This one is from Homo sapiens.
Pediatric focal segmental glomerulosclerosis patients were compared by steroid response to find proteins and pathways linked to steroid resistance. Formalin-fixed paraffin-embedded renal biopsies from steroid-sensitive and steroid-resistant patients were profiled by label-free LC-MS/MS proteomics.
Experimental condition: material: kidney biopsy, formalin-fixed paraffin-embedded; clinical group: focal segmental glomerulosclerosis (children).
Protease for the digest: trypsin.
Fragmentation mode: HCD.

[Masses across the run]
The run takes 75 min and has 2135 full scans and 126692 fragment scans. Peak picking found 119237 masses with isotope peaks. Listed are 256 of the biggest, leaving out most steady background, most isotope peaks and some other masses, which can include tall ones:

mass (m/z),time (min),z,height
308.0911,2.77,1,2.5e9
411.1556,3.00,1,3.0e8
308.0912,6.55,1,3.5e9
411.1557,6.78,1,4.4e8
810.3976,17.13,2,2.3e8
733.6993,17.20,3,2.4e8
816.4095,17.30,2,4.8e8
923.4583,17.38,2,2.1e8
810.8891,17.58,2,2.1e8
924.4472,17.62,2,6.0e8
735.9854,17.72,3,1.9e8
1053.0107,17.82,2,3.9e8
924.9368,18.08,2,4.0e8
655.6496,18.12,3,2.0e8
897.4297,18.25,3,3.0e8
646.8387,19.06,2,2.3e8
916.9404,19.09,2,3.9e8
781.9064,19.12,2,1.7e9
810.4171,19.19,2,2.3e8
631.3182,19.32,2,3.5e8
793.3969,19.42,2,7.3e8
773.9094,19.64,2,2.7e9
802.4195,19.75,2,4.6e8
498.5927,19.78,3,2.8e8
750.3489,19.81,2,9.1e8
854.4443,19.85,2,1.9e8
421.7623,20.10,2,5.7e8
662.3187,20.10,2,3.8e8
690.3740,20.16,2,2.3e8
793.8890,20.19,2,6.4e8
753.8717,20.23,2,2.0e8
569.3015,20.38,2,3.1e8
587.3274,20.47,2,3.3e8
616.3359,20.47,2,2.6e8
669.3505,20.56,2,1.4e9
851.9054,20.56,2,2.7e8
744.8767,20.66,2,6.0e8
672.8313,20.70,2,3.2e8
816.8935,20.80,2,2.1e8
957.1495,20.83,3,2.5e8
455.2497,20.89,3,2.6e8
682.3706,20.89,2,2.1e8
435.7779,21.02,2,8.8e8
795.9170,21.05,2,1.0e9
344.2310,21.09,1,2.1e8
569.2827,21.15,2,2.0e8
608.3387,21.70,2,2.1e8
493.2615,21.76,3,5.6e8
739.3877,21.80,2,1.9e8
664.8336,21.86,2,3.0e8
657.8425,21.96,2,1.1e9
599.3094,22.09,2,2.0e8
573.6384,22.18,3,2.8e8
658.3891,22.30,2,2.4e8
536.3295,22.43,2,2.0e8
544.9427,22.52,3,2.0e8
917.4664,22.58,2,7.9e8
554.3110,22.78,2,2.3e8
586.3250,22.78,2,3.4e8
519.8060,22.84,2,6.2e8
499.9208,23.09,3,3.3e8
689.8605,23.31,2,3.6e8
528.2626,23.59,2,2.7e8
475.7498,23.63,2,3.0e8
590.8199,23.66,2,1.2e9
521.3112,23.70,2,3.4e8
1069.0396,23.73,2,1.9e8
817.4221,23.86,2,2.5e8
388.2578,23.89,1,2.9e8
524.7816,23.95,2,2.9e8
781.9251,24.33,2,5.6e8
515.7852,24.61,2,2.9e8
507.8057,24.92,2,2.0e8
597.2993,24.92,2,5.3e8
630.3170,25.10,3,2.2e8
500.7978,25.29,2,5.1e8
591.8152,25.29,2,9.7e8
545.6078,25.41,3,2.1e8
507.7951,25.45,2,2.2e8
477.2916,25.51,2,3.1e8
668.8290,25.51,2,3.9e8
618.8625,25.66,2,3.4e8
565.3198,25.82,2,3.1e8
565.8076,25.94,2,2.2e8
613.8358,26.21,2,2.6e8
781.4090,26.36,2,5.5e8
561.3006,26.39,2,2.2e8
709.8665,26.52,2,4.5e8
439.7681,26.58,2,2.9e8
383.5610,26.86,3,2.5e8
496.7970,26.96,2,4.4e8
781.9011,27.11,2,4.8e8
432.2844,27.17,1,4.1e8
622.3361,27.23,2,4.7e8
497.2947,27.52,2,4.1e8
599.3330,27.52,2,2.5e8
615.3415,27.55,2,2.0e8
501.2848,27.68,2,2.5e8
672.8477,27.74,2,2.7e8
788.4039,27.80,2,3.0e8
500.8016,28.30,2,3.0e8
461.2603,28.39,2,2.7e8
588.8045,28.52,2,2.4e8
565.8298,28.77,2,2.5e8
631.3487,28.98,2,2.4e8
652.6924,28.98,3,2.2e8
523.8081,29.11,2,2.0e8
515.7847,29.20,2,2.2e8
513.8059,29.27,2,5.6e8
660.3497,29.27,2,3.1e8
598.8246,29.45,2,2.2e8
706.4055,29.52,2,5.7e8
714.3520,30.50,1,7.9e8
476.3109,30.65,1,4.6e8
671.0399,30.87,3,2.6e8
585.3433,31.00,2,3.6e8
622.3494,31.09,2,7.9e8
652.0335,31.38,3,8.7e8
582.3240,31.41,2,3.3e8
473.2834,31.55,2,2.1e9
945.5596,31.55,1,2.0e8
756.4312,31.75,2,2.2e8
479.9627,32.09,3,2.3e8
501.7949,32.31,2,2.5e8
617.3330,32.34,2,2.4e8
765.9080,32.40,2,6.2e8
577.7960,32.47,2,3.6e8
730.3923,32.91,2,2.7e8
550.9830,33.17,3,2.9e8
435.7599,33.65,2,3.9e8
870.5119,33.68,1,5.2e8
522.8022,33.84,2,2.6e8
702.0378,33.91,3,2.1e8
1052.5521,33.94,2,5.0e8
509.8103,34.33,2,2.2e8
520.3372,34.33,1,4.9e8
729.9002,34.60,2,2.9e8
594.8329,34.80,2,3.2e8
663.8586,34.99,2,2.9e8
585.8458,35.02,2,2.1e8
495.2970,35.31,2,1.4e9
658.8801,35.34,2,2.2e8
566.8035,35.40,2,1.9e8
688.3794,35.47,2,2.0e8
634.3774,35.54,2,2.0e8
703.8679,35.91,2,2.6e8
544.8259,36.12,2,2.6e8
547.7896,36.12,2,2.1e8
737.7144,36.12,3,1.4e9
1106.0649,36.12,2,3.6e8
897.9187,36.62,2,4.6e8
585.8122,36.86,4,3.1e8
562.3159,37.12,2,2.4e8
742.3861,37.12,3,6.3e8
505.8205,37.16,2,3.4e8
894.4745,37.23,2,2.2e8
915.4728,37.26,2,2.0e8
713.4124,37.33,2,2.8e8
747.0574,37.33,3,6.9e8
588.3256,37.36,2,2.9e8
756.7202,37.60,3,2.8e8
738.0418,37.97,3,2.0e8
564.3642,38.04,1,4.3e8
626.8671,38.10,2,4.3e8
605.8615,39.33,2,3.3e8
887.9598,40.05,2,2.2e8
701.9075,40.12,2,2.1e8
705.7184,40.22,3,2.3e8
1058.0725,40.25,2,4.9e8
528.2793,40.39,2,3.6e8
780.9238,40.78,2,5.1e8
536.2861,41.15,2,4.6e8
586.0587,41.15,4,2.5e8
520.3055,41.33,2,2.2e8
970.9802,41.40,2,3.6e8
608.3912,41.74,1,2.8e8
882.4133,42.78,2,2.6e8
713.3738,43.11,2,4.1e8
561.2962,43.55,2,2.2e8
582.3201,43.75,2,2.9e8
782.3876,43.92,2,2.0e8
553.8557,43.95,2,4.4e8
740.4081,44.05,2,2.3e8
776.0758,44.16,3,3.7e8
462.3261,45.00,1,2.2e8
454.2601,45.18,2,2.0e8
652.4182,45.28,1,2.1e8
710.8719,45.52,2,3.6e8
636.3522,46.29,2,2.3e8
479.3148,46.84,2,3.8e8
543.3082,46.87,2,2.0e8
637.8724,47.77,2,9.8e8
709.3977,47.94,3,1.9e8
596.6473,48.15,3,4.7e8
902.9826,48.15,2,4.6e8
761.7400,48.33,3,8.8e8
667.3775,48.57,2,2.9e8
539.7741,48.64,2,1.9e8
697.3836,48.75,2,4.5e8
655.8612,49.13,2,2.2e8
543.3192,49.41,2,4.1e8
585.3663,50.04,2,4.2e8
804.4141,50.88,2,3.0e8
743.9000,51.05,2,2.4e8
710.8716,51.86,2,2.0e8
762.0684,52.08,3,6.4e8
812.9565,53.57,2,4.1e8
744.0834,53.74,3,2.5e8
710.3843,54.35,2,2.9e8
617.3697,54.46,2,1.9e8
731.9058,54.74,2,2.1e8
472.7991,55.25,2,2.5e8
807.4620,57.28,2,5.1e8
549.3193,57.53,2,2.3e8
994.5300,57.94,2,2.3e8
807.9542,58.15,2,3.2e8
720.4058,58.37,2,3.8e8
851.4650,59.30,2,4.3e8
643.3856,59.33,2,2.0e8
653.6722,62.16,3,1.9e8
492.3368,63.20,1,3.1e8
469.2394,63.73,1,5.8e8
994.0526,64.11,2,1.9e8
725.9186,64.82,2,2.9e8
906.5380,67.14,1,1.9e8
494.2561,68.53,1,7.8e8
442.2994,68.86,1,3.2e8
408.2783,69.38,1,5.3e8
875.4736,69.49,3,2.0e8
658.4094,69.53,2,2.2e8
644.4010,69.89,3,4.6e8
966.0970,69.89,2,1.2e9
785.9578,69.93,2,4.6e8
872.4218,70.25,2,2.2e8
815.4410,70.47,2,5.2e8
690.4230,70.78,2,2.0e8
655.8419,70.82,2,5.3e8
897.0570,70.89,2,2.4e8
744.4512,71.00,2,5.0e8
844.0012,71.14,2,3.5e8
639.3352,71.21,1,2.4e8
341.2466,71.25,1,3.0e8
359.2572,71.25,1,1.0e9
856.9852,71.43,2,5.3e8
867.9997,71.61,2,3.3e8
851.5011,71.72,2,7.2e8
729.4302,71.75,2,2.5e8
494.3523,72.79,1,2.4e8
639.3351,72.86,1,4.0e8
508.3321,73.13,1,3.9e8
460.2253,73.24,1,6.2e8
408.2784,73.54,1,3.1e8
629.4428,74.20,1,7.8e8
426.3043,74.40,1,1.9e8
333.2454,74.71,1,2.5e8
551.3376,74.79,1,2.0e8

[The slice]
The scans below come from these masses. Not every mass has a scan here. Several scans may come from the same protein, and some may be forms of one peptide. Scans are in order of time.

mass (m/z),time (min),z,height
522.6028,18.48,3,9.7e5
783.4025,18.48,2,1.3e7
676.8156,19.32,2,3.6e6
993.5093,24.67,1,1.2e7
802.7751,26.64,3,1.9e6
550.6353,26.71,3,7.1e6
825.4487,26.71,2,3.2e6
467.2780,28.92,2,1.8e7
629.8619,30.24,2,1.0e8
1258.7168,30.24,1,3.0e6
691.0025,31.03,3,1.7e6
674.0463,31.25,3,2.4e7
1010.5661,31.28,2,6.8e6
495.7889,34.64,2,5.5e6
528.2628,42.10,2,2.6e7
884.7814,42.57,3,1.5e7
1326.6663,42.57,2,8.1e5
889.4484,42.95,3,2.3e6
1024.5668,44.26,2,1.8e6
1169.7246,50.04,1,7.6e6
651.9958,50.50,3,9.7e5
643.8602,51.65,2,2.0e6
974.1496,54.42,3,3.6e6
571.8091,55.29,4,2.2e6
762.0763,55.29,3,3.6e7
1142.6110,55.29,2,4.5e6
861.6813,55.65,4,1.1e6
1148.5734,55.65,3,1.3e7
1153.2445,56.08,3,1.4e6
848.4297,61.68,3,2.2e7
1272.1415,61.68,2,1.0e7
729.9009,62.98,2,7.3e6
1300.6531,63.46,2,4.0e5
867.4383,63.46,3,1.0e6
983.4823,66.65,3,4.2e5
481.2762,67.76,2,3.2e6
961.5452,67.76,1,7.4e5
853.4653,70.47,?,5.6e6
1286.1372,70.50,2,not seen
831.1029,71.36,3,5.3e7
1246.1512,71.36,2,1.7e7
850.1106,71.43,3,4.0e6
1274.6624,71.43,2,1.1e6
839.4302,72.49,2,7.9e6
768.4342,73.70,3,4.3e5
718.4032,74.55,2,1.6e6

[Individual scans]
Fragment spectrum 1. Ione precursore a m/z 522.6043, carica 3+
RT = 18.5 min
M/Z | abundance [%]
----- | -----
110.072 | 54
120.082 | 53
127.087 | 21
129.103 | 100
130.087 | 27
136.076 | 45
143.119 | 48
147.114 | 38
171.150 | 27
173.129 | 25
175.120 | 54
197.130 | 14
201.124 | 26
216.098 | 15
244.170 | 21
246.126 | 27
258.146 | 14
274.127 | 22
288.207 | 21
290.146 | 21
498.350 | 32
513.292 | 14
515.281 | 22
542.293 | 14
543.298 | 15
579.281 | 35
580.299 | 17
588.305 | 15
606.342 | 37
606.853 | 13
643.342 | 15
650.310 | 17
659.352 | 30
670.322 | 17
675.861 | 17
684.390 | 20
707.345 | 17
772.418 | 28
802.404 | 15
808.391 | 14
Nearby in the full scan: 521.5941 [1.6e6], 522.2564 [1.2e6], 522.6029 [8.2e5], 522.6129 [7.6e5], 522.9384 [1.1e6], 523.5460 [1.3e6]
Peak annotations: {"y1-H2O": 129.103, "y1-NH3": 130.087, "y1": 147.114, "b2": 216.098, "y2": 244.170, "y6-CH4SO": 542.293, "y7-CH4SO": 643.342, "y14^2": 675.861, "y7": 707.345, "y8": 808.391}
Peptide candidates: {"SQTVSAIATTAM(ox)GSPK": "90%"}

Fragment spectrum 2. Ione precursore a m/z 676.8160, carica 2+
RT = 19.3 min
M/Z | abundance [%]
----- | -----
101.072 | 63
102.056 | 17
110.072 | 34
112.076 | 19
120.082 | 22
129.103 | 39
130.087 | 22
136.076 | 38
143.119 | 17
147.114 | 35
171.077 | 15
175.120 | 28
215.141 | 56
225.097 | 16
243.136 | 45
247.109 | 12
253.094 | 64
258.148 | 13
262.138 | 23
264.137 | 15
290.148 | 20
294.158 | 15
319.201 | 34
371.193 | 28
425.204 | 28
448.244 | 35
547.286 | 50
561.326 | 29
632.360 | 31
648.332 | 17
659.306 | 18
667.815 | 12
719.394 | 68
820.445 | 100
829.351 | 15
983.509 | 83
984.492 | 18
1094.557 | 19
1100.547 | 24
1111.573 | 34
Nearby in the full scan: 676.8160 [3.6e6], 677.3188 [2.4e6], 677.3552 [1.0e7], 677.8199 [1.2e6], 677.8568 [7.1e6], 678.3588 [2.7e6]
Peak annotations: {"imm(E)": 102.056, "imm(H)": 110.072, "imm(F)": 120.082, "y1-H2O": 129.103, "y1-NH3": 130.087, "imm(Y)": 136.076, "y1": 147.114, "a2": 225.097, "b2": 253.094, "y2": 262.138, "y3": 425.204, "b8": 829.351}
Peptide candidates: {"DHGETAFAVYDK": "90%"}

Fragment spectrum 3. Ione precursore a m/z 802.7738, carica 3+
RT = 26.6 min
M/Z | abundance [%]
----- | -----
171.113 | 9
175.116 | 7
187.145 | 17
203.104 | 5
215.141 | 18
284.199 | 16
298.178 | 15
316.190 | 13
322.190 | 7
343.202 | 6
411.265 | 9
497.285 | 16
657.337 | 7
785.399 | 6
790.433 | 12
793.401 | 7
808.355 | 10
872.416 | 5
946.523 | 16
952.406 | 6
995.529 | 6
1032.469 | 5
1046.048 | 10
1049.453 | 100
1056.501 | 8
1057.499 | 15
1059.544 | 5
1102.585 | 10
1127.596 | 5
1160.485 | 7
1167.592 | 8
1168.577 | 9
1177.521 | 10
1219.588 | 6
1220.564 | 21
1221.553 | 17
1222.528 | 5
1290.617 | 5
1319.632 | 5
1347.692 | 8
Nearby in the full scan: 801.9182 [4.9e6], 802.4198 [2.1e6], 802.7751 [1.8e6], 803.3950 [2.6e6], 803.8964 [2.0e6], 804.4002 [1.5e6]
Peak annotations: {"b2": 203.104, "b3-H2O": 298.178, "b3": 316.190, "y6-H2O^2": 343.202, "y7": 790.433, "y9": 946.523, "y19^2": 995.529, "y20^2": 1046.048, "y21^2": 1102.585, "b11": 1127.596, "b13": 1347.692}
Peptide candidates: {"TTLTGLRPGTEYGIGVSAVK(me)EDK": "20%", "TTLTGLRPGTEYGIGVSAVKE(me)DK": "10%", "TTLTGLRPGTEYGIGVSAVKED(me)K": "5%"}
The site of the modification is ambiguous.

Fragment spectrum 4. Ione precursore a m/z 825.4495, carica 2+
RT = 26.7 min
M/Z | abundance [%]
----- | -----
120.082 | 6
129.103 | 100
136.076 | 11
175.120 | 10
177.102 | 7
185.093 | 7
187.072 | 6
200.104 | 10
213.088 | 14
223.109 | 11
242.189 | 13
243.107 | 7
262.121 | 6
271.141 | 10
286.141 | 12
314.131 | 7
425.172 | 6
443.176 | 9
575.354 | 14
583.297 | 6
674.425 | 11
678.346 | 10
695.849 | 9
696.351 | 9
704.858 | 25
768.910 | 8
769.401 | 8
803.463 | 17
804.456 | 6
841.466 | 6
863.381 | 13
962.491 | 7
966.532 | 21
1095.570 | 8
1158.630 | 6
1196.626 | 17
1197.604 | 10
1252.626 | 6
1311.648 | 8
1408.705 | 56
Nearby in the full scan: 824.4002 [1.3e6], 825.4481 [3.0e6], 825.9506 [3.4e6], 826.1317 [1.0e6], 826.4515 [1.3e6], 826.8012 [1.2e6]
Peak annotations: {"imm(Y)": 136.076, "y1": 175.120, "PD-CO internal": 185.093, "PD internal": 213.088, "b2": 242.189, "y5": 575.354, "y6": 674.425, "y12-H2O^2": 695.849, "y12-NH3^2": 696.351, "y12^2": 704.858, "y13^2": 768.910, "y7": 803.463, "y8": 966.532, "y9": 1095.570, "y10": 1196.626, "y11": 1311.648, "y12": 1408.705}
Peptide candidates: {"LKPDTEYEVSLISR": "99%"}

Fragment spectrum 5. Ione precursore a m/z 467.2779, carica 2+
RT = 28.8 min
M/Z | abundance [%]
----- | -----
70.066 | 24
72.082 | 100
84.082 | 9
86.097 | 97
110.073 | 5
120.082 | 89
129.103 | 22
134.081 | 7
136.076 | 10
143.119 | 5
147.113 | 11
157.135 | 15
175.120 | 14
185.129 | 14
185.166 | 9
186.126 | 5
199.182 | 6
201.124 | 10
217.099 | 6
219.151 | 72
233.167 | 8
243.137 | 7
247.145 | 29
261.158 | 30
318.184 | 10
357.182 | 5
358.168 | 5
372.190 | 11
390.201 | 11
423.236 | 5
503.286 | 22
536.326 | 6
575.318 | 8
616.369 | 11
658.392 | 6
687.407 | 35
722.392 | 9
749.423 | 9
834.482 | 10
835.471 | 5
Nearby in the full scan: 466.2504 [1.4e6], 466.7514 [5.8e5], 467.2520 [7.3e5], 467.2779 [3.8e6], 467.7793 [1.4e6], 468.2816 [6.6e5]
Peak annotations: {"imm(V)": 72.082, "imm(K-NH3)": 84.082, "imm(L/I)": 86.097, "imm(F)": 120.082, "y1-H2O": 129.103, "y1": 147.113, "AI-CO internal": 157.135, "AI internal": 185.129, "a2": 219.151, "y4-H2O^2": 243.137, "b2": 247.145, "y2": 261.158, "b3": 318.184, "LEN internal": 357.182, "y3-H2O": 372.190, "y3": 390.201, "y4": 503.286, "y5": 616.369, "y6": 687.407, "y7": 834.482}
Peptide candidates: {"VFAILENK": "99%"}

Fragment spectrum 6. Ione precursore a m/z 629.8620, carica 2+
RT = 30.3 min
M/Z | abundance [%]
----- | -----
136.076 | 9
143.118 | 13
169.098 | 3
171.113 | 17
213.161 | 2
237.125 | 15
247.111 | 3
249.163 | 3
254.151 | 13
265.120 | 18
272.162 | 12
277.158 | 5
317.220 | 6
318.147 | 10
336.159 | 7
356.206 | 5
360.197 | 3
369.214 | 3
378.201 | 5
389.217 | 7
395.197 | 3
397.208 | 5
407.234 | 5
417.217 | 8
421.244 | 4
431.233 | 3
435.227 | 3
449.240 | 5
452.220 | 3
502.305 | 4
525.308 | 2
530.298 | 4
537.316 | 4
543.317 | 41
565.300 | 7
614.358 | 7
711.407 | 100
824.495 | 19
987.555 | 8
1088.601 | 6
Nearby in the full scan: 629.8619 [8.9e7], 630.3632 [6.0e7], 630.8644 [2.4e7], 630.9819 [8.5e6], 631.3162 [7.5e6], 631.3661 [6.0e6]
Peak annotations: {"imm(Y)": 136.076, "a2": 143.118, "PA internal": 169.098, "b2": 171.113, "TY-CO internal": 237.125, "TY-H2O internal": 247.111, "YL-CO internal": 249.163, "b3-H2O": 254.151, "TY internal": 265.120, "b3": 272.162, "YL internal": 277.158, "y3": 317.220, "ATY-H2O internal": 318.147, "ATY internal": 336.159, "y7^2": 356.206, "TYL internal": 378.201, "PAPE internal": 395.197, "PEGL internal": 397.208, "a4": 407.234, "b4-H2O": 417.217, "b4": 435.227, "ATYL internal": 449.240, "y5-H2O": 525.308, "b5-H2O": 530.298, "y5": 543.317, "PAPEGL internal": 565.300, "y6": 614.358, "y7": 711.407, "y8": 824.495, "y9": 987.555, "y10": 1088.601}
Peptide candidates: {"VATYLPAPEGLK": "99%"}

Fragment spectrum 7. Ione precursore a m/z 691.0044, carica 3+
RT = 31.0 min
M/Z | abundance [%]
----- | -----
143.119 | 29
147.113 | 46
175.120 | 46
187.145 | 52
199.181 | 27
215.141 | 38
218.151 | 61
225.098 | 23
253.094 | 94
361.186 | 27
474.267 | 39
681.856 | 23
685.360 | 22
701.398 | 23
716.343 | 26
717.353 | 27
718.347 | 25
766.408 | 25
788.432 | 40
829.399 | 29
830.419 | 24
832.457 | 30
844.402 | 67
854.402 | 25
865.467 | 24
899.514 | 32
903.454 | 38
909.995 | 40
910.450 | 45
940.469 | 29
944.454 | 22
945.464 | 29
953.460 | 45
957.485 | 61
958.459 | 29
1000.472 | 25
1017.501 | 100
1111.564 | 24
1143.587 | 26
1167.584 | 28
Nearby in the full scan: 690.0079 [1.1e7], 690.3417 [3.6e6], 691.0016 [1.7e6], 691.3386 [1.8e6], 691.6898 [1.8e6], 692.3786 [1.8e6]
Peak annotations: {"y1": 147.113, "y2": 218.151, "a2": 225.098, "b2": 253.094, "y14^2": 766.408, "y8": 865.467, "y10": 1143.587}
Peptide candidates: {"DHGETAFAVYDK(me)FSVGDAK": "25%", "DHGETAFAVYDKFSVGD(me)AK": "10%"}
The site of the modification is ambiguous.

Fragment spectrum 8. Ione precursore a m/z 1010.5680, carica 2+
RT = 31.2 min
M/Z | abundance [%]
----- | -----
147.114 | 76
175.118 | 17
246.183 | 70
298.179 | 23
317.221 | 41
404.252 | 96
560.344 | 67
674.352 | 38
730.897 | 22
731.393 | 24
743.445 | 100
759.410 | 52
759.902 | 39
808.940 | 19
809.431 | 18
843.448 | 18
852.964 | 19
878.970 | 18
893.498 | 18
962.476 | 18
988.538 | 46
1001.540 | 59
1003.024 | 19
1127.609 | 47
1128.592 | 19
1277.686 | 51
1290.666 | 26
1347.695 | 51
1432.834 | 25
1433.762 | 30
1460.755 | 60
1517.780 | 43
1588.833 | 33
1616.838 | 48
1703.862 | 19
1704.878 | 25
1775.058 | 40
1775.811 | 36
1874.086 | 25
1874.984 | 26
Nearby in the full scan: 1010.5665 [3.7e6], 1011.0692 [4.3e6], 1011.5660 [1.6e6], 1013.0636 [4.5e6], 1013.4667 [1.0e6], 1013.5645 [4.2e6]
Peak annotations: {"y1": 147.114, "y2": 246.183, "b3-H2O": 298.179, "y3": 317.221, "y4": 404.252, "y6": 560.344, "b13^2": 674.352, "b14^2": 730.897, "b14^2 13C": 731.393, "b7": 743.445, "b15^2": 759.410, "b16^2": 808.940, "b17-H2O^2": 843.448, "y17^2": 852.964, "b18-H2O^2": 878.970, "y9": 893.498, "parent-H2O^2": 1001.540, "b11": 1127.609, "y13": 1277.686, "b12": 1290.666, "b13": 1347.695, "y14": 1433.762, "b14": 1460.755, "b15": 1517.780, "b16": 1616.838}
Peptide candidates: {"TTLTGLRPGTEYGIGVSAVK": "99%"}

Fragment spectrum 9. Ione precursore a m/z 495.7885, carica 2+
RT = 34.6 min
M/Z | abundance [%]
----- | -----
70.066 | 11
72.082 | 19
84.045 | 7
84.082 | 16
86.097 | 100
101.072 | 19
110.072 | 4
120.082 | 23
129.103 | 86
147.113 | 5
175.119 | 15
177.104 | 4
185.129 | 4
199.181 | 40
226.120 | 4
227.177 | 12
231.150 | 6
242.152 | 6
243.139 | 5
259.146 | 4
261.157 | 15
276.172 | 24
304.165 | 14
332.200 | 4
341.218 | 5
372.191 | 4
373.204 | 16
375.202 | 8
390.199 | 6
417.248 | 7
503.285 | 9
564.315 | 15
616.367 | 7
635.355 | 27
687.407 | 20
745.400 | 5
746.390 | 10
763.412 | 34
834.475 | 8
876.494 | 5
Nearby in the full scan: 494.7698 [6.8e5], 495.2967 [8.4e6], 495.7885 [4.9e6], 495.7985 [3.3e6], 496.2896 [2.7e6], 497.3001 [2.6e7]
Relative to scan 5, the neutral mass is about 57.02 Da heavier. Shared peaks include scan 5's y1, y2, y3, y4, y5, y6 and y7. Moved by the same mass: scan 5's b2 to 304.165, b3 to 375.202.
Peak annotations: {"imm(V)": 72.082, "imm(E-H2O)": 84.045, "imm(K-NH3)": 84.082, "imm(L/I)": 86.097, "imm(F)": 120.082, "a1": 129.103, "y1": 147.113, "AI internal": 185.129, "IL-CO internal": 199.181, "IL internal": 227.177, "y4-H2O^2": 243.139, "y2": 261.157, "a2": 276.172, "b2": 304.165, "FAI internal": 332.200, "y3-H2O": 372.191, "b3": 375.202, "y3": 390.199, "y4": 503.285, "y5": 616.367, "y6": 687.407, "y7": 834.475}
Peptide candidates: {"(cam)-VFAILENK": "85%"}

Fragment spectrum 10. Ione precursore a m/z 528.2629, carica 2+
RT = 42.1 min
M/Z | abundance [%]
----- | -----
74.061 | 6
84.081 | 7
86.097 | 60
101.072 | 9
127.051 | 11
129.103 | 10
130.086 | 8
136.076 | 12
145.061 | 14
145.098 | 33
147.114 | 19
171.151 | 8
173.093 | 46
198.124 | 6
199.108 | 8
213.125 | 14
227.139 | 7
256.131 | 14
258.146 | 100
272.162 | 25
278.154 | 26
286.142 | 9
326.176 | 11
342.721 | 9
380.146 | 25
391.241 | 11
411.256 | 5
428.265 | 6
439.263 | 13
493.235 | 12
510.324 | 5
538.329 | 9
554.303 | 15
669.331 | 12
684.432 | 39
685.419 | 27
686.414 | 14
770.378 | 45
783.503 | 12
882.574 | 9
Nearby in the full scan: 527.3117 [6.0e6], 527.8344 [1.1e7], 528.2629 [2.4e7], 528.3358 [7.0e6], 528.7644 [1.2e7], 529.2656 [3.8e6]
Peak annotations: none
Peptide candidates: unassigned

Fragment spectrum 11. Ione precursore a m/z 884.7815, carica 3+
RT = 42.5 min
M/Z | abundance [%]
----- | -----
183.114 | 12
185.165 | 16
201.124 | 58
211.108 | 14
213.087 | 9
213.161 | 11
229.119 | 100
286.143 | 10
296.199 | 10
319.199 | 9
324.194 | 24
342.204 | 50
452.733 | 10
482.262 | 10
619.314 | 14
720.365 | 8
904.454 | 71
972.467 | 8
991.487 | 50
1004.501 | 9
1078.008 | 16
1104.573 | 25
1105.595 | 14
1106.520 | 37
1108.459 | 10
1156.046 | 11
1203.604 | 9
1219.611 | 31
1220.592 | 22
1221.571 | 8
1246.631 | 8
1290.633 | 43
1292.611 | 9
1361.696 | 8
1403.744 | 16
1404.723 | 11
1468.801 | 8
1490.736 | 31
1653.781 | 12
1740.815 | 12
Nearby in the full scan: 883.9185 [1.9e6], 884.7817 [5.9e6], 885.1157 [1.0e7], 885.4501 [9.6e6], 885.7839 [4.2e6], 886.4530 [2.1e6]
Peak annotations: {"VI-CO internal": 185.165, "a2": 201.124, "b2-H2O": 211.108, "PD internal": 213.087, "VI internal": 213.161, "b2": 229.119, "PST internal": 286.143, "y3": 319.199, "b3-H2O": 324.194, "b3": 342.204, "y8^2": 452.733, "y4": 482.262, "y5": 619.314, "y6": 720.365, "y8": 904.454, "y9": 991.487, "y20^2": 1078.008, "y10": 1104.573, "y21^2": 1106.520, "y22^2": 1156.046, "y23-H2O^2": 1203.604, "y11": 1219.611, "y12": 1290.633, "y13": 1403.744, "y14": 1490.736, "y15": 1653.781, "y16": 1740.815}
Peptide candidates: {"EVIVGPDTTSYSLADLSPSTHYTAK": "99%"}

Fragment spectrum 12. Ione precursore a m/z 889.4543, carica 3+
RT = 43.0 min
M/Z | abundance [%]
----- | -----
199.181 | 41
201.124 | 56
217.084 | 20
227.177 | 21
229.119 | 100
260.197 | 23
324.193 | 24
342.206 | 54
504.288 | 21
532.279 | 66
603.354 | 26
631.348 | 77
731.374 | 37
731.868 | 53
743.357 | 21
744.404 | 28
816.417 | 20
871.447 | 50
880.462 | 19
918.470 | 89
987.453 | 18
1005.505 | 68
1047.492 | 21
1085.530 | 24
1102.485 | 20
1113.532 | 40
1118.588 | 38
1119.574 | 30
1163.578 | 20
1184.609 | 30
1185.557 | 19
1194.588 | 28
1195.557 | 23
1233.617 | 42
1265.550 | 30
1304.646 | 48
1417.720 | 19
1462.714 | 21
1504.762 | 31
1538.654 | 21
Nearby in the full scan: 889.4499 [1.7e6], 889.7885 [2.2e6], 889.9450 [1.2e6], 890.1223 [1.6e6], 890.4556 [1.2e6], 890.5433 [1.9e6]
Peak annotations: none
Peptide candidates: no peptide assigned

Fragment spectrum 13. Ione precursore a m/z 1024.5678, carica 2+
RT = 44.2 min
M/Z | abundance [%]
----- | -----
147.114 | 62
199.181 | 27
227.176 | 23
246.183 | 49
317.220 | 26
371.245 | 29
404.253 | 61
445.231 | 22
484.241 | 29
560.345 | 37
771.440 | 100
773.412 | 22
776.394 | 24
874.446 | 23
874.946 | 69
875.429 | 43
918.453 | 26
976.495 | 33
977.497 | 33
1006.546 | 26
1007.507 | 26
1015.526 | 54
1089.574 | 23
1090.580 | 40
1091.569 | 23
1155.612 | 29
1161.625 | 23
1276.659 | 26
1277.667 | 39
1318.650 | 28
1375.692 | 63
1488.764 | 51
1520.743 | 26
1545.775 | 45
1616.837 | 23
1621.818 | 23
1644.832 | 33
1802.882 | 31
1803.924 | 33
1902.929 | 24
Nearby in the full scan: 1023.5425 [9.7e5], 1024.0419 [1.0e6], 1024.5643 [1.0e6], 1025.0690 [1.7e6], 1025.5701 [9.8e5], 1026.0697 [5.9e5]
Compared with scan 8, this peptide measures about 28.00 Da heavier. Shared peaks include that scan's y1, y2, y3, y4, y6 and y13. Moved by the same mass: scan 8's b7 to 771.440, b11 to 1155.612, b12 to 1318.650, b13 to 1375.692, b14 to 1488.764.
Peak annotations: {"y1": 147.114, "y2": 246.183, "y3": 317.220, "y4": 404.253, "b4": 445.231, "b5-H2O": 484.241, "y6": 560.345, "b7": 771.440, "b15^2": 773.412, "b11": 1155.612, "y13": 1277.667, "b12": 1318.650, "b13": 1375.692, "b14": 1488.764, "b15": 1545.775, "b16": 1644.832}
Peptide candidates: {"(fo)-TTLTGLRPGTEYGIGVSAVK": "85%"}

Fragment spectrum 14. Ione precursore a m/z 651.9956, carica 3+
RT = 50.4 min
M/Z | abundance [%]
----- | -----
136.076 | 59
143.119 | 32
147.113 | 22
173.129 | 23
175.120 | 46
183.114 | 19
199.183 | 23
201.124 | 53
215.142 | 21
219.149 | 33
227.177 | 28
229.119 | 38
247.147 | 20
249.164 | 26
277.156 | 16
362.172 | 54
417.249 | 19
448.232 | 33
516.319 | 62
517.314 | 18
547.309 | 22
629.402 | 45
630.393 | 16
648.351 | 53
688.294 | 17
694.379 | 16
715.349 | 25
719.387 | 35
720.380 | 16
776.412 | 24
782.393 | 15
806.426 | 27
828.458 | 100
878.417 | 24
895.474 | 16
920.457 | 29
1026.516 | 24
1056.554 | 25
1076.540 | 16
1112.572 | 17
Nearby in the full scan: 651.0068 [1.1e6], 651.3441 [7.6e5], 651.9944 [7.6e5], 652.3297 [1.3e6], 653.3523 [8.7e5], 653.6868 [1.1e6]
Peak annotations: {"y1": 175.120, "a2": 201.124, "b2": 229.119, "y3": 448.232, "y4": 547.309, "y5": 648.351, "y6": 719.387, "y7": 806.426, "y8": 920.457}
Peptide candidates: {"EVIFSDITENSATVSWR": "99%"}

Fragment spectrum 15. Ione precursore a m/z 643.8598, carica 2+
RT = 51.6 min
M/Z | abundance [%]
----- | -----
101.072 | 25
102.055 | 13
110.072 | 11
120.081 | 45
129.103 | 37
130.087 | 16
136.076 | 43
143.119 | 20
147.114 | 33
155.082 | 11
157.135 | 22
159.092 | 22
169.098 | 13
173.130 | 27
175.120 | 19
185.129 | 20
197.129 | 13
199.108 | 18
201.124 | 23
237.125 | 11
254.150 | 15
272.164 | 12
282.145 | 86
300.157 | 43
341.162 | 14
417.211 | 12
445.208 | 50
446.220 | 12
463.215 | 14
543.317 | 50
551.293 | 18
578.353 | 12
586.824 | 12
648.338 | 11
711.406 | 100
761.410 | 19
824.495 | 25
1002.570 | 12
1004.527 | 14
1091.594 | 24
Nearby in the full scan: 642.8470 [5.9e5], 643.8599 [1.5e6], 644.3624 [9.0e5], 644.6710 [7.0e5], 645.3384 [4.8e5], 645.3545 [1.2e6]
Against scan 6, this peptide measures about 28.00 Da heavier. Shared peaks include that scan's y5, y7 and y8. Shifted by that mass: that scan's b2 to 199.108, b3 to 300.157.
Peak annotations: {"imm(E)": 102.055, "y1-H2O": 129.103, "y1-NH3": 130.087, "imm(Y)": 136.076, "y1": 147.114, "PA internal": 169.098, "b2": 199.108, "a3": 272.164, "b3-H2O": 282.145, "b3": 300.157, "b4-H2O": 445.208, "y5": 543.317, "y7": 711.406, "y8": 824.495}
Peptide candidates: {"(fo)-VATYLPAPEGLK": "90%"}

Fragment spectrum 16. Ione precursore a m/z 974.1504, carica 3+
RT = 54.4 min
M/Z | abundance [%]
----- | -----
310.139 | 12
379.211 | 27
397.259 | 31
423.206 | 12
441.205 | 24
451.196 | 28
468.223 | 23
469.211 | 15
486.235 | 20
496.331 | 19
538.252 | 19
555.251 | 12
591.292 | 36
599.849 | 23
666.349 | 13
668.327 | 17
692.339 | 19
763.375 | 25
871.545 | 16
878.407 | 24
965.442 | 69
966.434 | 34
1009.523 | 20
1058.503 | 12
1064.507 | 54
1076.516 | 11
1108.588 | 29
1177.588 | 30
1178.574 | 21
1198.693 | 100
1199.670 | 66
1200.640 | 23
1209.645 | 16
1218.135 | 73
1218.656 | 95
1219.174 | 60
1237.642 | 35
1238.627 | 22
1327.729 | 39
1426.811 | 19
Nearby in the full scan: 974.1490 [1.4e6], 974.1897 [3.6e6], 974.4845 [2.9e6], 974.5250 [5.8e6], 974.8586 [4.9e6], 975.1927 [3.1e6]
Peak annotations: {"y3": 379.211, "y5": 591.292, "PEVDNL internal": 668.327, "y6": 692.339, "y7": 763.375, "y8": 878.407, "y9": 965.442, "b11-H2O": 1058.503, "y10": 1064.507, "b11": 1076.516, "y11": 1177.588}
Peptide candidates: {"TISATATTEAEPEVDNLLVSDATPDGFR": "90%"}

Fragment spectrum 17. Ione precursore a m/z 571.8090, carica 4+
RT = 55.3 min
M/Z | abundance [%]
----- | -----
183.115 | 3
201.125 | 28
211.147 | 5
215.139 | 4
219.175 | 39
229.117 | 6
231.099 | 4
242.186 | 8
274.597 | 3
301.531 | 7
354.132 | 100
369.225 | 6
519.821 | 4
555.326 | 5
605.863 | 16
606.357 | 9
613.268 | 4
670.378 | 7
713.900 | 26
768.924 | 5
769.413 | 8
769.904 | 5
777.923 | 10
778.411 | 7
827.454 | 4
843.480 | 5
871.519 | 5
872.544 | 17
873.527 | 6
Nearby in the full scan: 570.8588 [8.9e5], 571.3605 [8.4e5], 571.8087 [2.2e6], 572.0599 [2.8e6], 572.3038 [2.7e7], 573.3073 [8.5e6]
Peak annotations: {"a2": 201.125, "b2": 229.117, "y3": 369.225, "y8^2": 519.821, "y9^2": 555.326, "y10^2": 605.863, "y11^2": 670.378, "y12^2": 713.900, "y13-H2O^2": 768.924, "y13-NH3^2": 769.413, "y13^2": 777.923, "y14^2": 827.454}
Peptide candidates: {"DLTATEVQSETALLTWRPPR": "90%"}

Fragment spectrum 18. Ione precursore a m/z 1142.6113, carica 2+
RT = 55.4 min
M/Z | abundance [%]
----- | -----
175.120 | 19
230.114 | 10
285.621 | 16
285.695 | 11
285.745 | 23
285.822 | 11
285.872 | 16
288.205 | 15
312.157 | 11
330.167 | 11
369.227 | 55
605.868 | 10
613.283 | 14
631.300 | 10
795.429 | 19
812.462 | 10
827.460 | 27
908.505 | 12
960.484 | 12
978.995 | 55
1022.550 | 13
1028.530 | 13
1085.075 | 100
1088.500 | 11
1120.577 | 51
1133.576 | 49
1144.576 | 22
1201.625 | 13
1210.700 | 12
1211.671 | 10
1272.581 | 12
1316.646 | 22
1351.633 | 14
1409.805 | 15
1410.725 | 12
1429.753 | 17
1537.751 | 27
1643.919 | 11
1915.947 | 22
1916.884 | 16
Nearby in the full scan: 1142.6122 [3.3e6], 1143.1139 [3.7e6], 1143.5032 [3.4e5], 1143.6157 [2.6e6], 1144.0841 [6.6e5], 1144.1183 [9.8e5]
The same neutral mass as scan 17, at another charge and at about the same time. Recurring here: that scan's y3, y10^2 and y14^2.
Peak annotations: {"y1": 175.120, "b3-H2O": 312.157, "b3": 330.167, "y3": 369.227, "y10^2": 605.868, "b6-H2O": 613.283, "b6": 631.300, "y6-NH3": 795.429, "y6": 812.462, "y14^2": 827.460, "y7-NH3": 908.505, "y18^2": 1028.530, "y19^2": 1085.075, "parent-H2O^2": 1133.576, "y10": 1210.700, "b17": 1915.947}
Peptide candidates: {"DLTATEVQSETALLTWRPPR": "90%"}

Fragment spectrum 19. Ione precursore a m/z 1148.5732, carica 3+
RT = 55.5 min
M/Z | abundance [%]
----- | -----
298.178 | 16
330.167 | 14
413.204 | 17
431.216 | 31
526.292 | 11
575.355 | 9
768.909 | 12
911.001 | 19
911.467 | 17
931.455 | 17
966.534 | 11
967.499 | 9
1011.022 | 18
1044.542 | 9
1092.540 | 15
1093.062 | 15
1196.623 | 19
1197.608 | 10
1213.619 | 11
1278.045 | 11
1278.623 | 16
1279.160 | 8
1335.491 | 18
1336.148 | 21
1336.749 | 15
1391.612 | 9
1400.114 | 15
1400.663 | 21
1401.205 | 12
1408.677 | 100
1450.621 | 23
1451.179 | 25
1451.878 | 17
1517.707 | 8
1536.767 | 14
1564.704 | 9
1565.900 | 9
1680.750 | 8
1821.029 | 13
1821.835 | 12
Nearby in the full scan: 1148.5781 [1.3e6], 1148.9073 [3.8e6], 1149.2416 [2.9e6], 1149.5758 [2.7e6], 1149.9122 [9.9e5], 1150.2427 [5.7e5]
Against scan 4, the neutral mass is about 1793.81 Da heavier. Shared peaks include that scan's y5, y8, y10, y12 and y13^2.
Peak annotations: {"b3-H2O": 298.178, "TID internal": 330.167, "b4-H2O": 413.204, "b4": 431.216, "b5-H2O": 526.292, "y5": 575.355, "y13^2": 768.909, "y8": 966.534, "y17^2": 967.499, "y18^2": 1011.022, "y10": 1196.623, "y21^2": 1213.619, "y12": 1408.677, "y13": 1536.767, "b15": 1680.750}
Peptide candidates: {"TTIDLTEDENQYSIGNLKPDTEYEVSLISR": "90%"}

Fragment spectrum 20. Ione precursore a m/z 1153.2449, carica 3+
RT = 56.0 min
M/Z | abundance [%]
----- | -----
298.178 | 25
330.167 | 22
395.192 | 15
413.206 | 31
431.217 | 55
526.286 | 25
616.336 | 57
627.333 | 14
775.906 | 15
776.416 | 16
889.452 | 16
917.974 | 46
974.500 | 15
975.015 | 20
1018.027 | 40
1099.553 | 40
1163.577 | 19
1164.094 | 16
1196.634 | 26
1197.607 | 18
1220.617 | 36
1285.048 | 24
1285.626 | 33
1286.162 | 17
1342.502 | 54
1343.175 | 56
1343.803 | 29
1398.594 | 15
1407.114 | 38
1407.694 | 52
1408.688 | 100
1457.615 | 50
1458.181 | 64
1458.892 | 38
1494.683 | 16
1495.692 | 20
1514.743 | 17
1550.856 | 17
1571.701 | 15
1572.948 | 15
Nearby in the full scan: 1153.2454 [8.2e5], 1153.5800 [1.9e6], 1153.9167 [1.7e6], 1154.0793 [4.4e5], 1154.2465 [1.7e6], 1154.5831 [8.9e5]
Peak annotations: {"b3-H2O": 298.178, "b4-H2O": 413.206, "b4": 431.217, "b5-H2O": 526.286, "b6-H2O": 627.333, "y13^2": 775.906, "y15^2": 889.452, "y16^2": 917.974, "y17^2": 974.500, "y18^2": 1018.027, "y19^2": 1099.553, "y20^2": 1163.577, "y10": 1196.634, "y21^2": 1220.617, "y12": 1408.688}
Peptide candidates: {"TTIDLTEDENQYSIGNLK(me)PDTEYEVSLISR": "40%"}

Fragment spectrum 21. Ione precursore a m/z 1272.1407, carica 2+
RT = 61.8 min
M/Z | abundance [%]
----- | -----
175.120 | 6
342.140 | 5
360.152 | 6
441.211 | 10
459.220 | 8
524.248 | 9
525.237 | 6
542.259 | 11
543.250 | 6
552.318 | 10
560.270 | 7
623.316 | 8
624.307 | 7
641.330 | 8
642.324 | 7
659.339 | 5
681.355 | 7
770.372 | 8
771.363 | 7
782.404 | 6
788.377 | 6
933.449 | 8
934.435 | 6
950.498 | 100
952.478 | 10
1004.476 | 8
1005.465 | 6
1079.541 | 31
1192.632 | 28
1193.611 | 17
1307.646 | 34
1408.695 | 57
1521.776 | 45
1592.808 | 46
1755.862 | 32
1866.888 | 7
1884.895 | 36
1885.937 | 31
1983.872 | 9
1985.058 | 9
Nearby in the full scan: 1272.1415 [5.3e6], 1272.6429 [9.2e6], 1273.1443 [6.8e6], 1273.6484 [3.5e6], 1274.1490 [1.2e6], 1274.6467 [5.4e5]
Peak annotations: {"y1": 175.120, "SGNT internal": 360.152, "b5-H2O": 441.211, "b5": 459.220, "b6-H2O": 542.259, "b6-NH3": 543.250, "y4": 552.318, "b6": 560.270, "b7-H2O": 641.330, "b7": 659.339, "y5": 681.355, "b8-H2O": 770.372, "b8-NH3": 771.363, "y6": 782.404, "b8": 788.377, "b9-H2O": 933.449, "y16-NH3^2": 934.435, "y8": 950.498, "b10-H2O": 1004.476, "b10-NH3": 1005.465, "y9": 1079.541, "y10": 1192.632, "y11": 1307.646, "y12": 1408.695, "y13": 1521.776, "y14": 1592.808, "y15": 1755.862, "y16-H2O": 1866.888, "y16": 1884.895}
Peptide candidates: {"TVSGNTVEYALTDLEPATEYTLR": "99%"}

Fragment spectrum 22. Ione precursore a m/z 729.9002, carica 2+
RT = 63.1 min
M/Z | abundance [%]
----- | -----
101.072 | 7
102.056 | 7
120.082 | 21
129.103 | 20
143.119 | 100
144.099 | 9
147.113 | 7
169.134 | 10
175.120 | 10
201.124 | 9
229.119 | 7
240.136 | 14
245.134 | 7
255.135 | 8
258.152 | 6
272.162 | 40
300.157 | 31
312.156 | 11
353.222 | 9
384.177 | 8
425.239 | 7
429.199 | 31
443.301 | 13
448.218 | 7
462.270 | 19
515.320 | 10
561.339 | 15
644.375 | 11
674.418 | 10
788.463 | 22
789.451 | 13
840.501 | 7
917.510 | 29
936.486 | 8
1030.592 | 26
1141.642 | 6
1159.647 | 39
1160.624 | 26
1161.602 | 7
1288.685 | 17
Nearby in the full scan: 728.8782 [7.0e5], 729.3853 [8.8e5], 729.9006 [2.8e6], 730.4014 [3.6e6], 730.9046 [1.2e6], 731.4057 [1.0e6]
Peak annotations: {"imm(E)": 102.056, "a1": 143.119, "y1": 175.120, "SL internal": 201.124, "a2": 272.162, "b2": 300.157, "b3": 429.199, "y4": 462.270, "y5": 561.339, "y6": 674.418, "y7": 788.463, "y8": 917.510, "y9": 1030.592, "y10-H2O": 1141.642, "y10": 1159.647, "y11": 1288.685}
Peptide candidates: {"(cam)-LEELENLVSSLR": "75%"}

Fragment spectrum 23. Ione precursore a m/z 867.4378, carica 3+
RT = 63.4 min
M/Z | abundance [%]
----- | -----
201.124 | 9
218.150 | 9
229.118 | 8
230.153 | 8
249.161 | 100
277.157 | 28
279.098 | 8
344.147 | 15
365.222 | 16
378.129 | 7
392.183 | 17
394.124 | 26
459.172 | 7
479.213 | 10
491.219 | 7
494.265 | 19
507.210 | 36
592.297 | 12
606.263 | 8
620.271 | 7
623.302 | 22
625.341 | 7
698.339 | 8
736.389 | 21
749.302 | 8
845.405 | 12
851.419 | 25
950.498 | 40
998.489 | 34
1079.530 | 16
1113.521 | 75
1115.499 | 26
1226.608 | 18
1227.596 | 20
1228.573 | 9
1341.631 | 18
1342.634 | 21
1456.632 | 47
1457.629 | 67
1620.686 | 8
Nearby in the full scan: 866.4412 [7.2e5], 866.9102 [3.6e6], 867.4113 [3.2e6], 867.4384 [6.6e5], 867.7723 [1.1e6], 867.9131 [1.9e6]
Peak annotations: none
Peptide candidates: unidentified

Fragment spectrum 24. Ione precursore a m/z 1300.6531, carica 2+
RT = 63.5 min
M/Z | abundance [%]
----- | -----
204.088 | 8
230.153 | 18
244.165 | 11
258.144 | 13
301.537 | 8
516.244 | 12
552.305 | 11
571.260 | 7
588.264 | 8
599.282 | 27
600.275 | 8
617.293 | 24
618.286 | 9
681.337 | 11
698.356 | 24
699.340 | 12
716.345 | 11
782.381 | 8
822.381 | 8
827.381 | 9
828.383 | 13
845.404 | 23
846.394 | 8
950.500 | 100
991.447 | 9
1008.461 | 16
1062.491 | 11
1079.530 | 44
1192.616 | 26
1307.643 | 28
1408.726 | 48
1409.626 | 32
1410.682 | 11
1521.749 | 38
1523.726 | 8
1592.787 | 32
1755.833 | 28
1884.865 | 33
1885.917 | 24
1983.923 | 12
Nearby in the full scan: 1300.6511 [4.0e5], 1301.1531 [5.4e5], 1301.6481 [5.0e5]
Compared with scan 21, the neutral mass is about 57.02 Da heavier. Recurring here: that scan's y4, y8, y9, y10, y11 and y14. Moved by the same mass: that scan's b5 to 516.244, b6 to 617.293, b8 to 845.404.
Peak annotations: {"a2": 230.153, "b2": 258.144, "b5": 516.244, "y4": 552.305, "b6-H2O": 599.282, "b6": 617.293, "b7-H2O": 698.356, "b7-NH3": 699.340, "b7": 716.345, "b8-H2O": 827.381, "b8-NH3": 828.383, "b8": 845.404, "y8": 950.500, "b9-NH3": 991.447, "b9": 1008.461, "b10-NH3": 1062.491, "y9": 1079.530, "y10": 1192.616, "y11": 1307.643, "b14": 1521.749, "y14": 1592.787}
Peptide candidates: {"(cam)-TVSGNTVEYALTDLEPATEYTLR": "70%"}

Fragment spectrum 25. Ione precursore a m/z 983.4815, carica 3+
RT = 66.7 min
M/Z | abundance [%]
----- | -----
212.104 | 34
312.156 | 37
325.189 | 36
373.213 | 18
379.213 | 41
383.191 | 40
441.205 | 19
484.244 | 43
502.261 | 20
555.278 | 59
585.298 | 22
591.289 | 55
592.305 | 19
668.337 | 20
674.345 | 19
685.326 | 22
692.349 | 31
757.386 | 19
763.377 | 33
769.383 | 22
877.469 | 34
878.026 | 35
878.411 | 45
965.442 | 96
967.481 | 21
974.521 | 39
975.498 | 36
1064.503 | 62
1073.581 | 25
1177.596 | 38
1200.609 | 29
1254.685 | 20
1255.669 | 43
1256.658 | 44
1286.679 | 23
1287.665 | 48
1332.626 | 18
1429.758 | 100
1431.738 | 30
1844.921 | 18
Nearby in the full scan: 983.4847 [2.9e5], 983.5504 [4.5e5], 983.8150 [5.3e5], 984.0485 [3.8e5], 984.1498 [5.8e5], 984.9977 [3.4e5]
Peak annotations: {"b3-H2O": 312.156, "ISAT internal": 373.213, "y3": 379.213, "b4-H2O": 383.191, "PEVD internal": 441.205, "b5-H2O": 484.244, "b5": 502.261, "b6-H2O": 555.278, "y5": 591.289, "PEVDNL internal": 668.337, "b7": 674.345, "y6": 692.349, "b8-H2O": 757.386, "y7": 763.377, "y8": 878.411, "y9": 965.442, "y10": 1064.503, "y11": 1177.596, "y17": 1844.921}
Peptide candidates: {"(fo)-TISATATTEAEPEVDNLLVSDATPDGFR": "40%"}

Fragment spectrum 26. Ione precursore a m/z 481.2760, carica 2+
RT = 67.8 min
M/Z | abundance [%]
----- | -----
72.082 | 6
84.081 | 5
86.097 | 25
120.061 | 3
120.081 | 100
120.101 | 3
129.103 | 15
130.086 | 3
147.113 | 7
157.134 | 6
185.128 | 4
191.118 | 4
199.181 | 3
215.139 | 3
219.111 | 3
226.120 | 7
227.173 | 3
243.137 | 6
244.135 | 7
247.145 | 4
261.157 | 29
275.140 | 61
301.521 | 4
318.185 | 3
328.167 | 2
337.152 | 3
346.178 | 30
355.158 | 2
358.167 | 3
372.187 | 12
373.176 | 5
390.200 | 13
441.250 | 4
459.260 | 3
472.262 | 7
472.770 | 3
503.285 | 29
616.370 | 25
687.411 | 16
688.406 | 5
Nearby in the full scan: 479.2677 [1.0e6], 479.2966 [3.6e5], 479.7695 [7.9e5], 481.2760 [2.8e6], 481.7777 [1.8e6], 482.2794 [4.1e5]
Against scan 5, this peptide measures about 28.00 Da heavier. Shared peaks include scan 5's y1, y2, y3, y4, y5 and y6. Moved by the same mass: that scan's b2 to 275.140, b3 to 346.178.
Peak annotations: {"imm(V)": 72.082, "imm(K-NH3)": 84.081, "imm(L/I)": 86.097, "imm(F)": 120.081, "y1-H2O": 129.103, "y1-NH3": 130.086, "y1": 147.113, "AI-CO internal": 157.134, "AI internal": 185.128, "y4-H2O^2": 243.137, "a2": 247.145, "y2": 261.157, "b2": 275.140, "a3": 318.185, "b3-H2O": 328.167, "b3": 346.178, "y3-H2O": 372.187, "y3-NH3": 373.176, "y3": 390.200, "b4-H2O": 441.250, "b4": 459.260, "y4": 503.285, "y5": 616.370, "y6": 687.411}
Peptide candidates: {"(fo)-VFAILENK": "85%"}

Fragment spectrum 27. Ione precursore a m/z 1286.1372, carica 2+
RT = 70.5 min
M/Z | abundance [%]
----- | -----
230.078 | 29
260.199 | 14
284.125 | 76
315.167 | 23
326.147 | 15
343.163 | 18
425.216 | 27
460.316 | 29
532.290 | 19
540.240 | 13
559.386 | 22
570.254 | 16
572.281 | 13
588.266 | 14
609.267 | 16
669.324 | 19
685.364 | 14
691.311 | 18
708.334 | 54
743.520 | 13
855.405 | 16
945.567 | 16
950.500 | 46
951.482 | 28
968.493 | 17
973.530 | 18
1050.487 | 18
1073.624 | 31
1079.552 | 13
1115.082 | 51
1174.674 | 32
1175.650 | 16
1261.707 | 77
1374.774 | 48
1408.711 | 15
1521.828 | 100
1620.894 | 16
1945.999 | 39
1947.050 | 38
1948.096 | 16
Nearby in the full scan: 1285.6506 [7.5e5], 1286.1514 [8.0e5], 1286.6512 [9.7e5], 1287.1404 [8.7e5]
Peak annotations: {"b6-H2O": 570.254, "b6": 588.266, "b7-H2O": 669.324, "y8": 950.500, "b10": 1050.487, "y9": 1079.552, "y12": 1408.711}
Peptide candidates: {"(fo)-TVSGNTVEYALTDLEPATEYTLR": "35%"}

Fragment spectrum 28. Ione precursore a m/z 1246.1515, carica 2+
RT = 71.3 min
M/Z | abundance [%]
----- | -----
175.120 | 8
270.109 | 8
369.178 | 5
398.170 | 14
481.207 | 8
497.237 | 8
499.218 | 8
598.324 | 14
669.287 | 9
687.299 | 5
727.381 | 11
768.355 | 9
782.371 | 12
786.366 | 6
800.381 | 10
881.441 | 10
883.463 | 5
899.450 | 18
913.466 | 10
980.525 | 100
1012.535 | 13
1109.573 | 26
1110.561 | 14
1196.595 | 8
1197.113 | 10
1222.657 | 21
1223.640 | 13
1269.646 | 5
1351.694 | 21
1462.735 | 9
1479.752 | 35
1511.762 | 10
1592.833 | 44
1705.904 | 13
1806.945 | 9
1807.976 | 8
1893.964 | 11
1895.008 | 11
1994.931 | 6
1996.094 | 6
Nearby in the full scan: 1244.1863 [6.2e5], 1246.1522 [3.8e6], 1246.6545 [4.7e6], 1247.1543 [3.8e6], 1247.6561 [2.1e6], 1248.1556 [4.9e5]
Peak annotations: {"y1": 175.120, "PGD internal": 270.109, "b4": 369.178, "PGDQ internal": 398.170, "b5": 497.237, "PGDQT internal": 499.218, "y5": 727.381, "b8-H2O": 768.355, "b8": 786.366, "b9-H2O": 881.441, "y7": 883.463, "b9": 899.450, "y8": 980.525, "b10": 1012.535, "y9": 1109.573, "y19-H2O^2": 1110.561, "y21^2": 1196.595, "y10": 1222.657, "b12": 1269.646, "y11": 1351.694, "y12-NH3": 1462.735, "y12": 1479.752, "b14": 1511.762, "y13": 1592.833, "y14": 1705.904, "b18": 1893.964}
Peptide candidates: {"VPGDQTSTIIQELEPGVEYFIR": "99%"}

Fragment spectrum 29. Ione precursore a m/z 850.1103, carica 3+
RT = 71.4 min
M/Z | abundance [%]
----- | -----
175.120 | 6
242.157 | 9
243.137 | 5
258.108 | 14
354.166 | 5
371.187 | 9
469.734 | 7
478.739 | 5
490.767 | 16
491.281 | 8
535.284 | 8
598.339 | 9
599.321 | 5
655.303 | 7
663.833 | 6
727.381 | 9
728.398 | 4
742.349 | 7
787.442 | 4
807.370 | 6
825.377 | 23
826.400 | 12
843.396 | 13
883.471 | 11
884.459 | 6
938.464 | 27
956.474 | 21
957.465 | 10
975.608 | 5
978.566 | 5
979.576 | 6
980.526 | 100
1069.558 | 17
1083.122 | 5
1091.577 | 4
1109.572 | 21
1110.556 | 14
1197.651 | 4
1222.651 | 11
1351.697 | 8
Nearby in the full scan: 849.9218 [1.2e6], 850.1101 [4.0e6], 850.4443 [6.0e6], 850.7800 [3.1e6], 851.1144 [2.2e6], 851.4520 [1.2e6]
Compared with scan 28, the neutral mass is about 57.02 Da heavier. Shared peaks include scan 28's y1, y5, y7, y8, y9, y10 and y11. Moved by the same mass: scan 28's b8 to 843.396, b9 to 956.474, b10 to 1069.558.
Peak annotations: {"y1": 175.120, "EL internal": 243.137, "QE internal": 258.108, "y8^2": 490.767, "y4": 598.339, "b6": 655.303, "y5": 727.381, "b7": 742.349, "b8-H2O": 825.377, "b8": 843.396, "y7": 883.471, "b9-H2O": 938.464, "b9": 956.474, "y8": 980.526, "b10": 1069.558, "y9": 1109.572, "y10": 1222.651, "y11": 1351.697}
Peptide candidates: {"(cam)-VPGDQTSTIIQELEPGVEYFIR": "60%", "VPGD(cam)QTSTIIQELEPGVEYFIR": "15%"}
The site of the modification is ambiguous.

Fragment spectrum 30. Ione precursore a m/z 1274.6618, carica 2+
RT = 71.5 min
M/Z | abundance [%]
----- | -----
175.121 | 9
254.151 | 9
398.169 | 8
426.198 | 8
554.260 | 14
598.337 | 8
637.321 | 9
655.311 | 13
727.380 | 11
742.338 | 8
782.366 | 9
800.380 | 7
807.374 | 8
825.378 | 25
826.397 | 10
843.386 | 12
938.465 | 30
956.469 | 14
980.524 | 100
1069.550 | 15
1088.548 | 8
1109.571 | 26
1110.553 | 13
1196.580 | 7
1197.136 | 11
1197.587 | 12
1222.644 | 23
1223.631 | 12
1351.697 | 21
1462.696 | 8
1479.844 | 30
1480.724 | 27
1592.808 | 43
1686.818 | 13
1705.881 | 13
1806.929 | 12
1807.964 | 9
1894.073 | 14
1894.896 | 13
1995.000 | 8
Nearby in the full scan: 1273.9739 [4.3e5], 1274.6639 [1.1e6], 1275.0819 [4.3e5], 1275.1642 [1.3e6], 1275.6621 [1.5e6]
Relative to scan 28, the neutral mass is about 57.02 Da heavier. Recurring here: scan 28's y1, y5, y8, y9, y10, y11 and y13. Moved by the same mass: scan 28's b4 to 426.198, b5 to 554.260, b8 to 843.386, b9 to 956.469, b10 to 1069.550.
Peak annotations: {"y1": 175.121, "b2": 254.151, "PGDQ internal": 398.169, "b4": 426.198, "b5": 554.260, "y4": 598.337, "b6": 655.311, "y5": 727.380, "b7": 742.338, "b8-H2O": 825.378, "b8": 843.386, "b9-H2O": 938.465, "b9": 956.469, "y8": 980.524, "b10": 1069.550, "y9": 1109.571, "y19-H2O^2": 1110.553, "b11": 1197.587, "y10": 1222.644, "y11": 1351.697, "y12-NH3": 1462.696, "y13": 1592.808, "y15": 1806.929}
Peptide candidates: {"(cam)-VPGDQTSTIIQELEPGVEYFIR": "75%"}

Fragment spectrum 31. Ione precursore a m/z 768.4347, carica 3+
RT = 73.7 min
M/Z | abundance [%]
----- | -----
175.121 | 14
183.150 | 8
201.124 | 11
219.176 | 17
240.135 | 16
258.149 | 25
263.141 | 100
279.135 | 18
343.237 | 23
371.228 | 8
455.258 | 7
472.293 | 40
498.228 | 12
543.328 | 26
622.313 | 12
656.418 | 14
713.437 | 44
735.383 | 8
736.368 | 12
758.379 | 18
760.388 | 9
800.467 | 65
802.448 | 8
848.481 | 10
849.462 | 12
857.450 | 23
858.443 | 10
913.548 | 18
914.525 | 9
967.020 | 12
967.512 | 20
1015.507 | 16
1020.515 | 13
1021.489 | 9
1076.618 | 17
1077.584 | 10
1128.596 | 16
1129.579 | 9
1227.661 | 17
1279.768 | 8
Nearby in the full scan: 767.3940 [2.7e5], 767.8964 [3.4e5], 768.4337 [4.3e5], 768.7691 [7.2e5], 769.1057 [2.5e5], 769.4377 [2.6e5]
Peak annotations: {"y1": 175.121, "b2": 201.124, "b3-H2O": 240.135, "b3": 258.149, "VY internal": 263.141, "a4": 343.237, "b4": 371.228, "y4-NH3": 455.258, "y4": 472.293, "y5": 543.328, "y6": 656.418, "y7": 713.437, "y8": 800.467, "y9": 913.548, "y18^2": 967.020, "b10": 1015.507, "y10": 1076.618, "b11": 1128.596, "b12": 1227.661}
Peptide candidates: {"ISGLPPSTDFIVYLSGLAPSIR": "99%"}

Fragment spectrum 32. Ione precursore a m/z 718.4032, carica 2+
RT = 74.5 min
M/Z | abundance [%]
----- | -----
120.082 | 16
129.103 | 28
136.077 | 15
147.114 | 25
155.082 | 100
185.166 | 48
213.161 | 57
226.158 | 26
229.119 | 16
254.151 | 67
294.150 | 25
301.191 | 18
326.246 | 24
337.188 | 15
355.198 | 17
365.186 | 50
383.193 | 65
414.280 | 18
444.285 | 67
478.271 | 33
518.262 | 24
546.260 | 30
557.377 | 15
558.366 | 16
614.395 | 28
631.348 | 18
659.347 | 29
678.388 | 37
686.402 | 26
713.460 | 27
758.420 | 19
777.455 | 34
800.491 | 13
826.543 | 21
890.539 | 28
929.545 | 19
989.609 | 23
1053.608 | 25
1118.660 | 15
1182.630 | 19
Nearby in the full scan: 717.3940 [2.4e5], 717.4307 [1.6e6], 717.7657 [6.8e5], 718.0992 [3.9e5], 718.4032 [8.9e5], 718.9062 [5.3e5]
Peak annotations: {"y1-H2O": 129.103, "imm(Y)": 136.077, "y1": 147.114, "b2": 155.082, "LV-CO internal": 185.166, "LV internal": 213.161, "a3": 226.158, "VE internal": 229.119, "b3": 254.151, "y2": 294.150, "y3-CH4SO": 301.191, "a4": 355.198, "y3": 365.186, "b4": 383.193, "y4": 478.271, "a5": 518.262, "b5": 546.260, "a6": 631.348, "b6": 659.347, "y6": 678.388, "parent-CH4SO^2": 686.402, "y7-CH4SO": 713.460, "b7": 758.420, "y7": 777.455, "y8-CH4SO": 826.543, "y8": 890.539, "y9-CH4SO": 989.609, "y9": 1053.608}
Peptide candidates: {"PGVEYLVSIIAM(ox)K": "99%"}

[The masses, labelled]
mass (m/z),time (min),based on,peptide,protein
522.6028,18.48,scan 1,SQTVSAIATTAM(ox)GSPK,TNC
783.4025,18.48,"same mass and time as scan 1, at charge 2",SQTVSAIATTAM(ox)GSPK,TNC
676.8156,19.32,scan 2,DHGETAFAVYDK,TNC
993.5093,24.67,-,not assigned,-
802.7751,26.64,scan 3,TTLTGLRPGTEYGIGVSAVK(me)EDK (only a guess),"TNC, if the peptide is right"
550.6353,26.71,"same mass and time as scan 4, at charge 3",LKPDTEYEVSLISR,TNC
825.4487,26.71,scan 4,LKPDTEYEVSLISR,TNC
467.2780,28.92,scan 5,VFAILENK,TNC
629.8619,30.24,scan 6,VATYLPAPEGLK,TNC
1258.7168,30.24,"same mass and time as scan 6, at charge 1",VATYLPAPEGLK,TNC
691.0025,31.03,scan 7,DHGETAFAVYDK(me)FSVGDAK (only a guess),"TNC, if the peptide is right"
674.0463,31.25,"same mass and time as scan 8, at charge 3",TTLTGLRPGTEYGIGVSAVK,TNC
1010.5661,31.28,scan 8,TTLTGLRPGTEYGIGVSAVK,TNC
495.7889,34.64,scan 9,(cam)-VFAILENK,TNC
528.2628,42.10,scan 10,not assigned,-
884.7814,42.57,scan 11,EVIVGPDTTSYSLADLSPSTHYTAK,TNC
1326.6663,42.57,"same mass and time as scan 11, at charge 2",EVIVGPDTTSYSLADLSPSTHYTAK,TNC
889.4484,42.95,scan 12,not assigned,-
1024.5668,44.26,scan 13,(fo)-TTLTGLRPGTEYGIGVSAVK,TNC
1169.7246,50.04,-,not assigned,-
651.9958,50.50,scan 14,EVIFSDITENSATVSWR,TNC
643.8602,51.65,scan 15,(fo)-VATYLPAPEGLK,TNC
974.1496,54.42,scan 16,TISATATTEAEPEVDNLLVSDATPDGFR,a variant or close relative of TNC
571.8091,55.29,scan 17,DLTATEVQSETALLTWRPPR,TNC
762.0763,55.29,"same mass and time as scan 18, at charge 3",DLTATEVQSETALLTWRPPR,TNC
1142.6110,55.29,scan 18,DLTATEVQSETALLTWRPPR,TNC
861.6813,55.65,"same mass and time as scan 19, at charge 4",TTIDLTEDENQYSIGNLKPDTEYEVSLISR,TNC
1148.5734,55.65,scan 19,TTIDLTEDENQYSIGNLKPDTEYEVSLISR,TNC
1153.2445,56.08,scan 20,TTIDLTEDENQYSIGNLK(me)PDTEYEVSLISR (only a guess),"TNC, if the peptide is right"
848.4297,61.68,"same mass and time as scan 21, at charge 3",TVSGNTVEYALTDLEPATEYTLR,TNC
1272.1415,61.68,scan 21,TVSGNTVEYALTDLEPATEYTLR,TNC
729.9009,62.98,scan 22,(cam)-LEELENLVSSLR (uncertain),"TNC, if the peptide is right"
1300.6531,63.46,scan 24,(cam)-TVSGNTVEYALTDLEPATEYTLR (uncertain),"TNC, if the peptide is right"
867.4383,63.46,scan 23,not assigned,-
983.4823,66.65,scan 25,(fo)-TISATATTEAEPEVDNLLVSDATPDGFR (only a guess),"a variant or close relative of TNC, if the peptide is right"
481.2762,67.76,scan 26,(fo)-VFAILENK,TNC
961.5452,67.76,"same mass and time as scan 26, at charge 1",(fo)-VFAILENK,TNC
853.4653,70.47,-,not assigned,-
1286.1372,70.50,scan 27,(fo)-TVSGNTVEYALTDLEPATEYTLR (only a guess),"TNC, if the peptide is right"
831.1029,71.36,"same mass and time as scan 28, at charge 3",VPGDQTSTIIQELEPGVEYFIR,TNC
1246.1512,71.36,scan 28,VPGDQTSTIIQELEPGVEYFIR,TNC
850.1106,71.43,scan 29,(cam)-VPGDQTSTIIQELEPGVEYFIR (uncertain),"TNC, if the peptide is right"
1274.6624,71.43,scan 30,(cam)-VPGDQTSTIIQELEPGVEYFIR (uncertain),"TNC, if the peptide is right"
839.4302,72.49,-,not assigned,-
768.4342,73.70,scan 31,ISGLPPSTDFIVYLSGLAPSIR,TNC
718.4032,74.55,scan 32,PGVEYLVSIIAM(ox)K,TNC

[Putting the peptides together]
- Scans 1, 2, 4, 5, 6, 8, 9, 11, 13, 14, 15, 16, 17, 18, 19, 21, 26, 28, 31 and 32: 15 peptides of Tenascin (TNC, P24821) or of its close relatives. Scans 3, 7, 20, 22, 24, 25, 27, 29 and 30 may belong here too.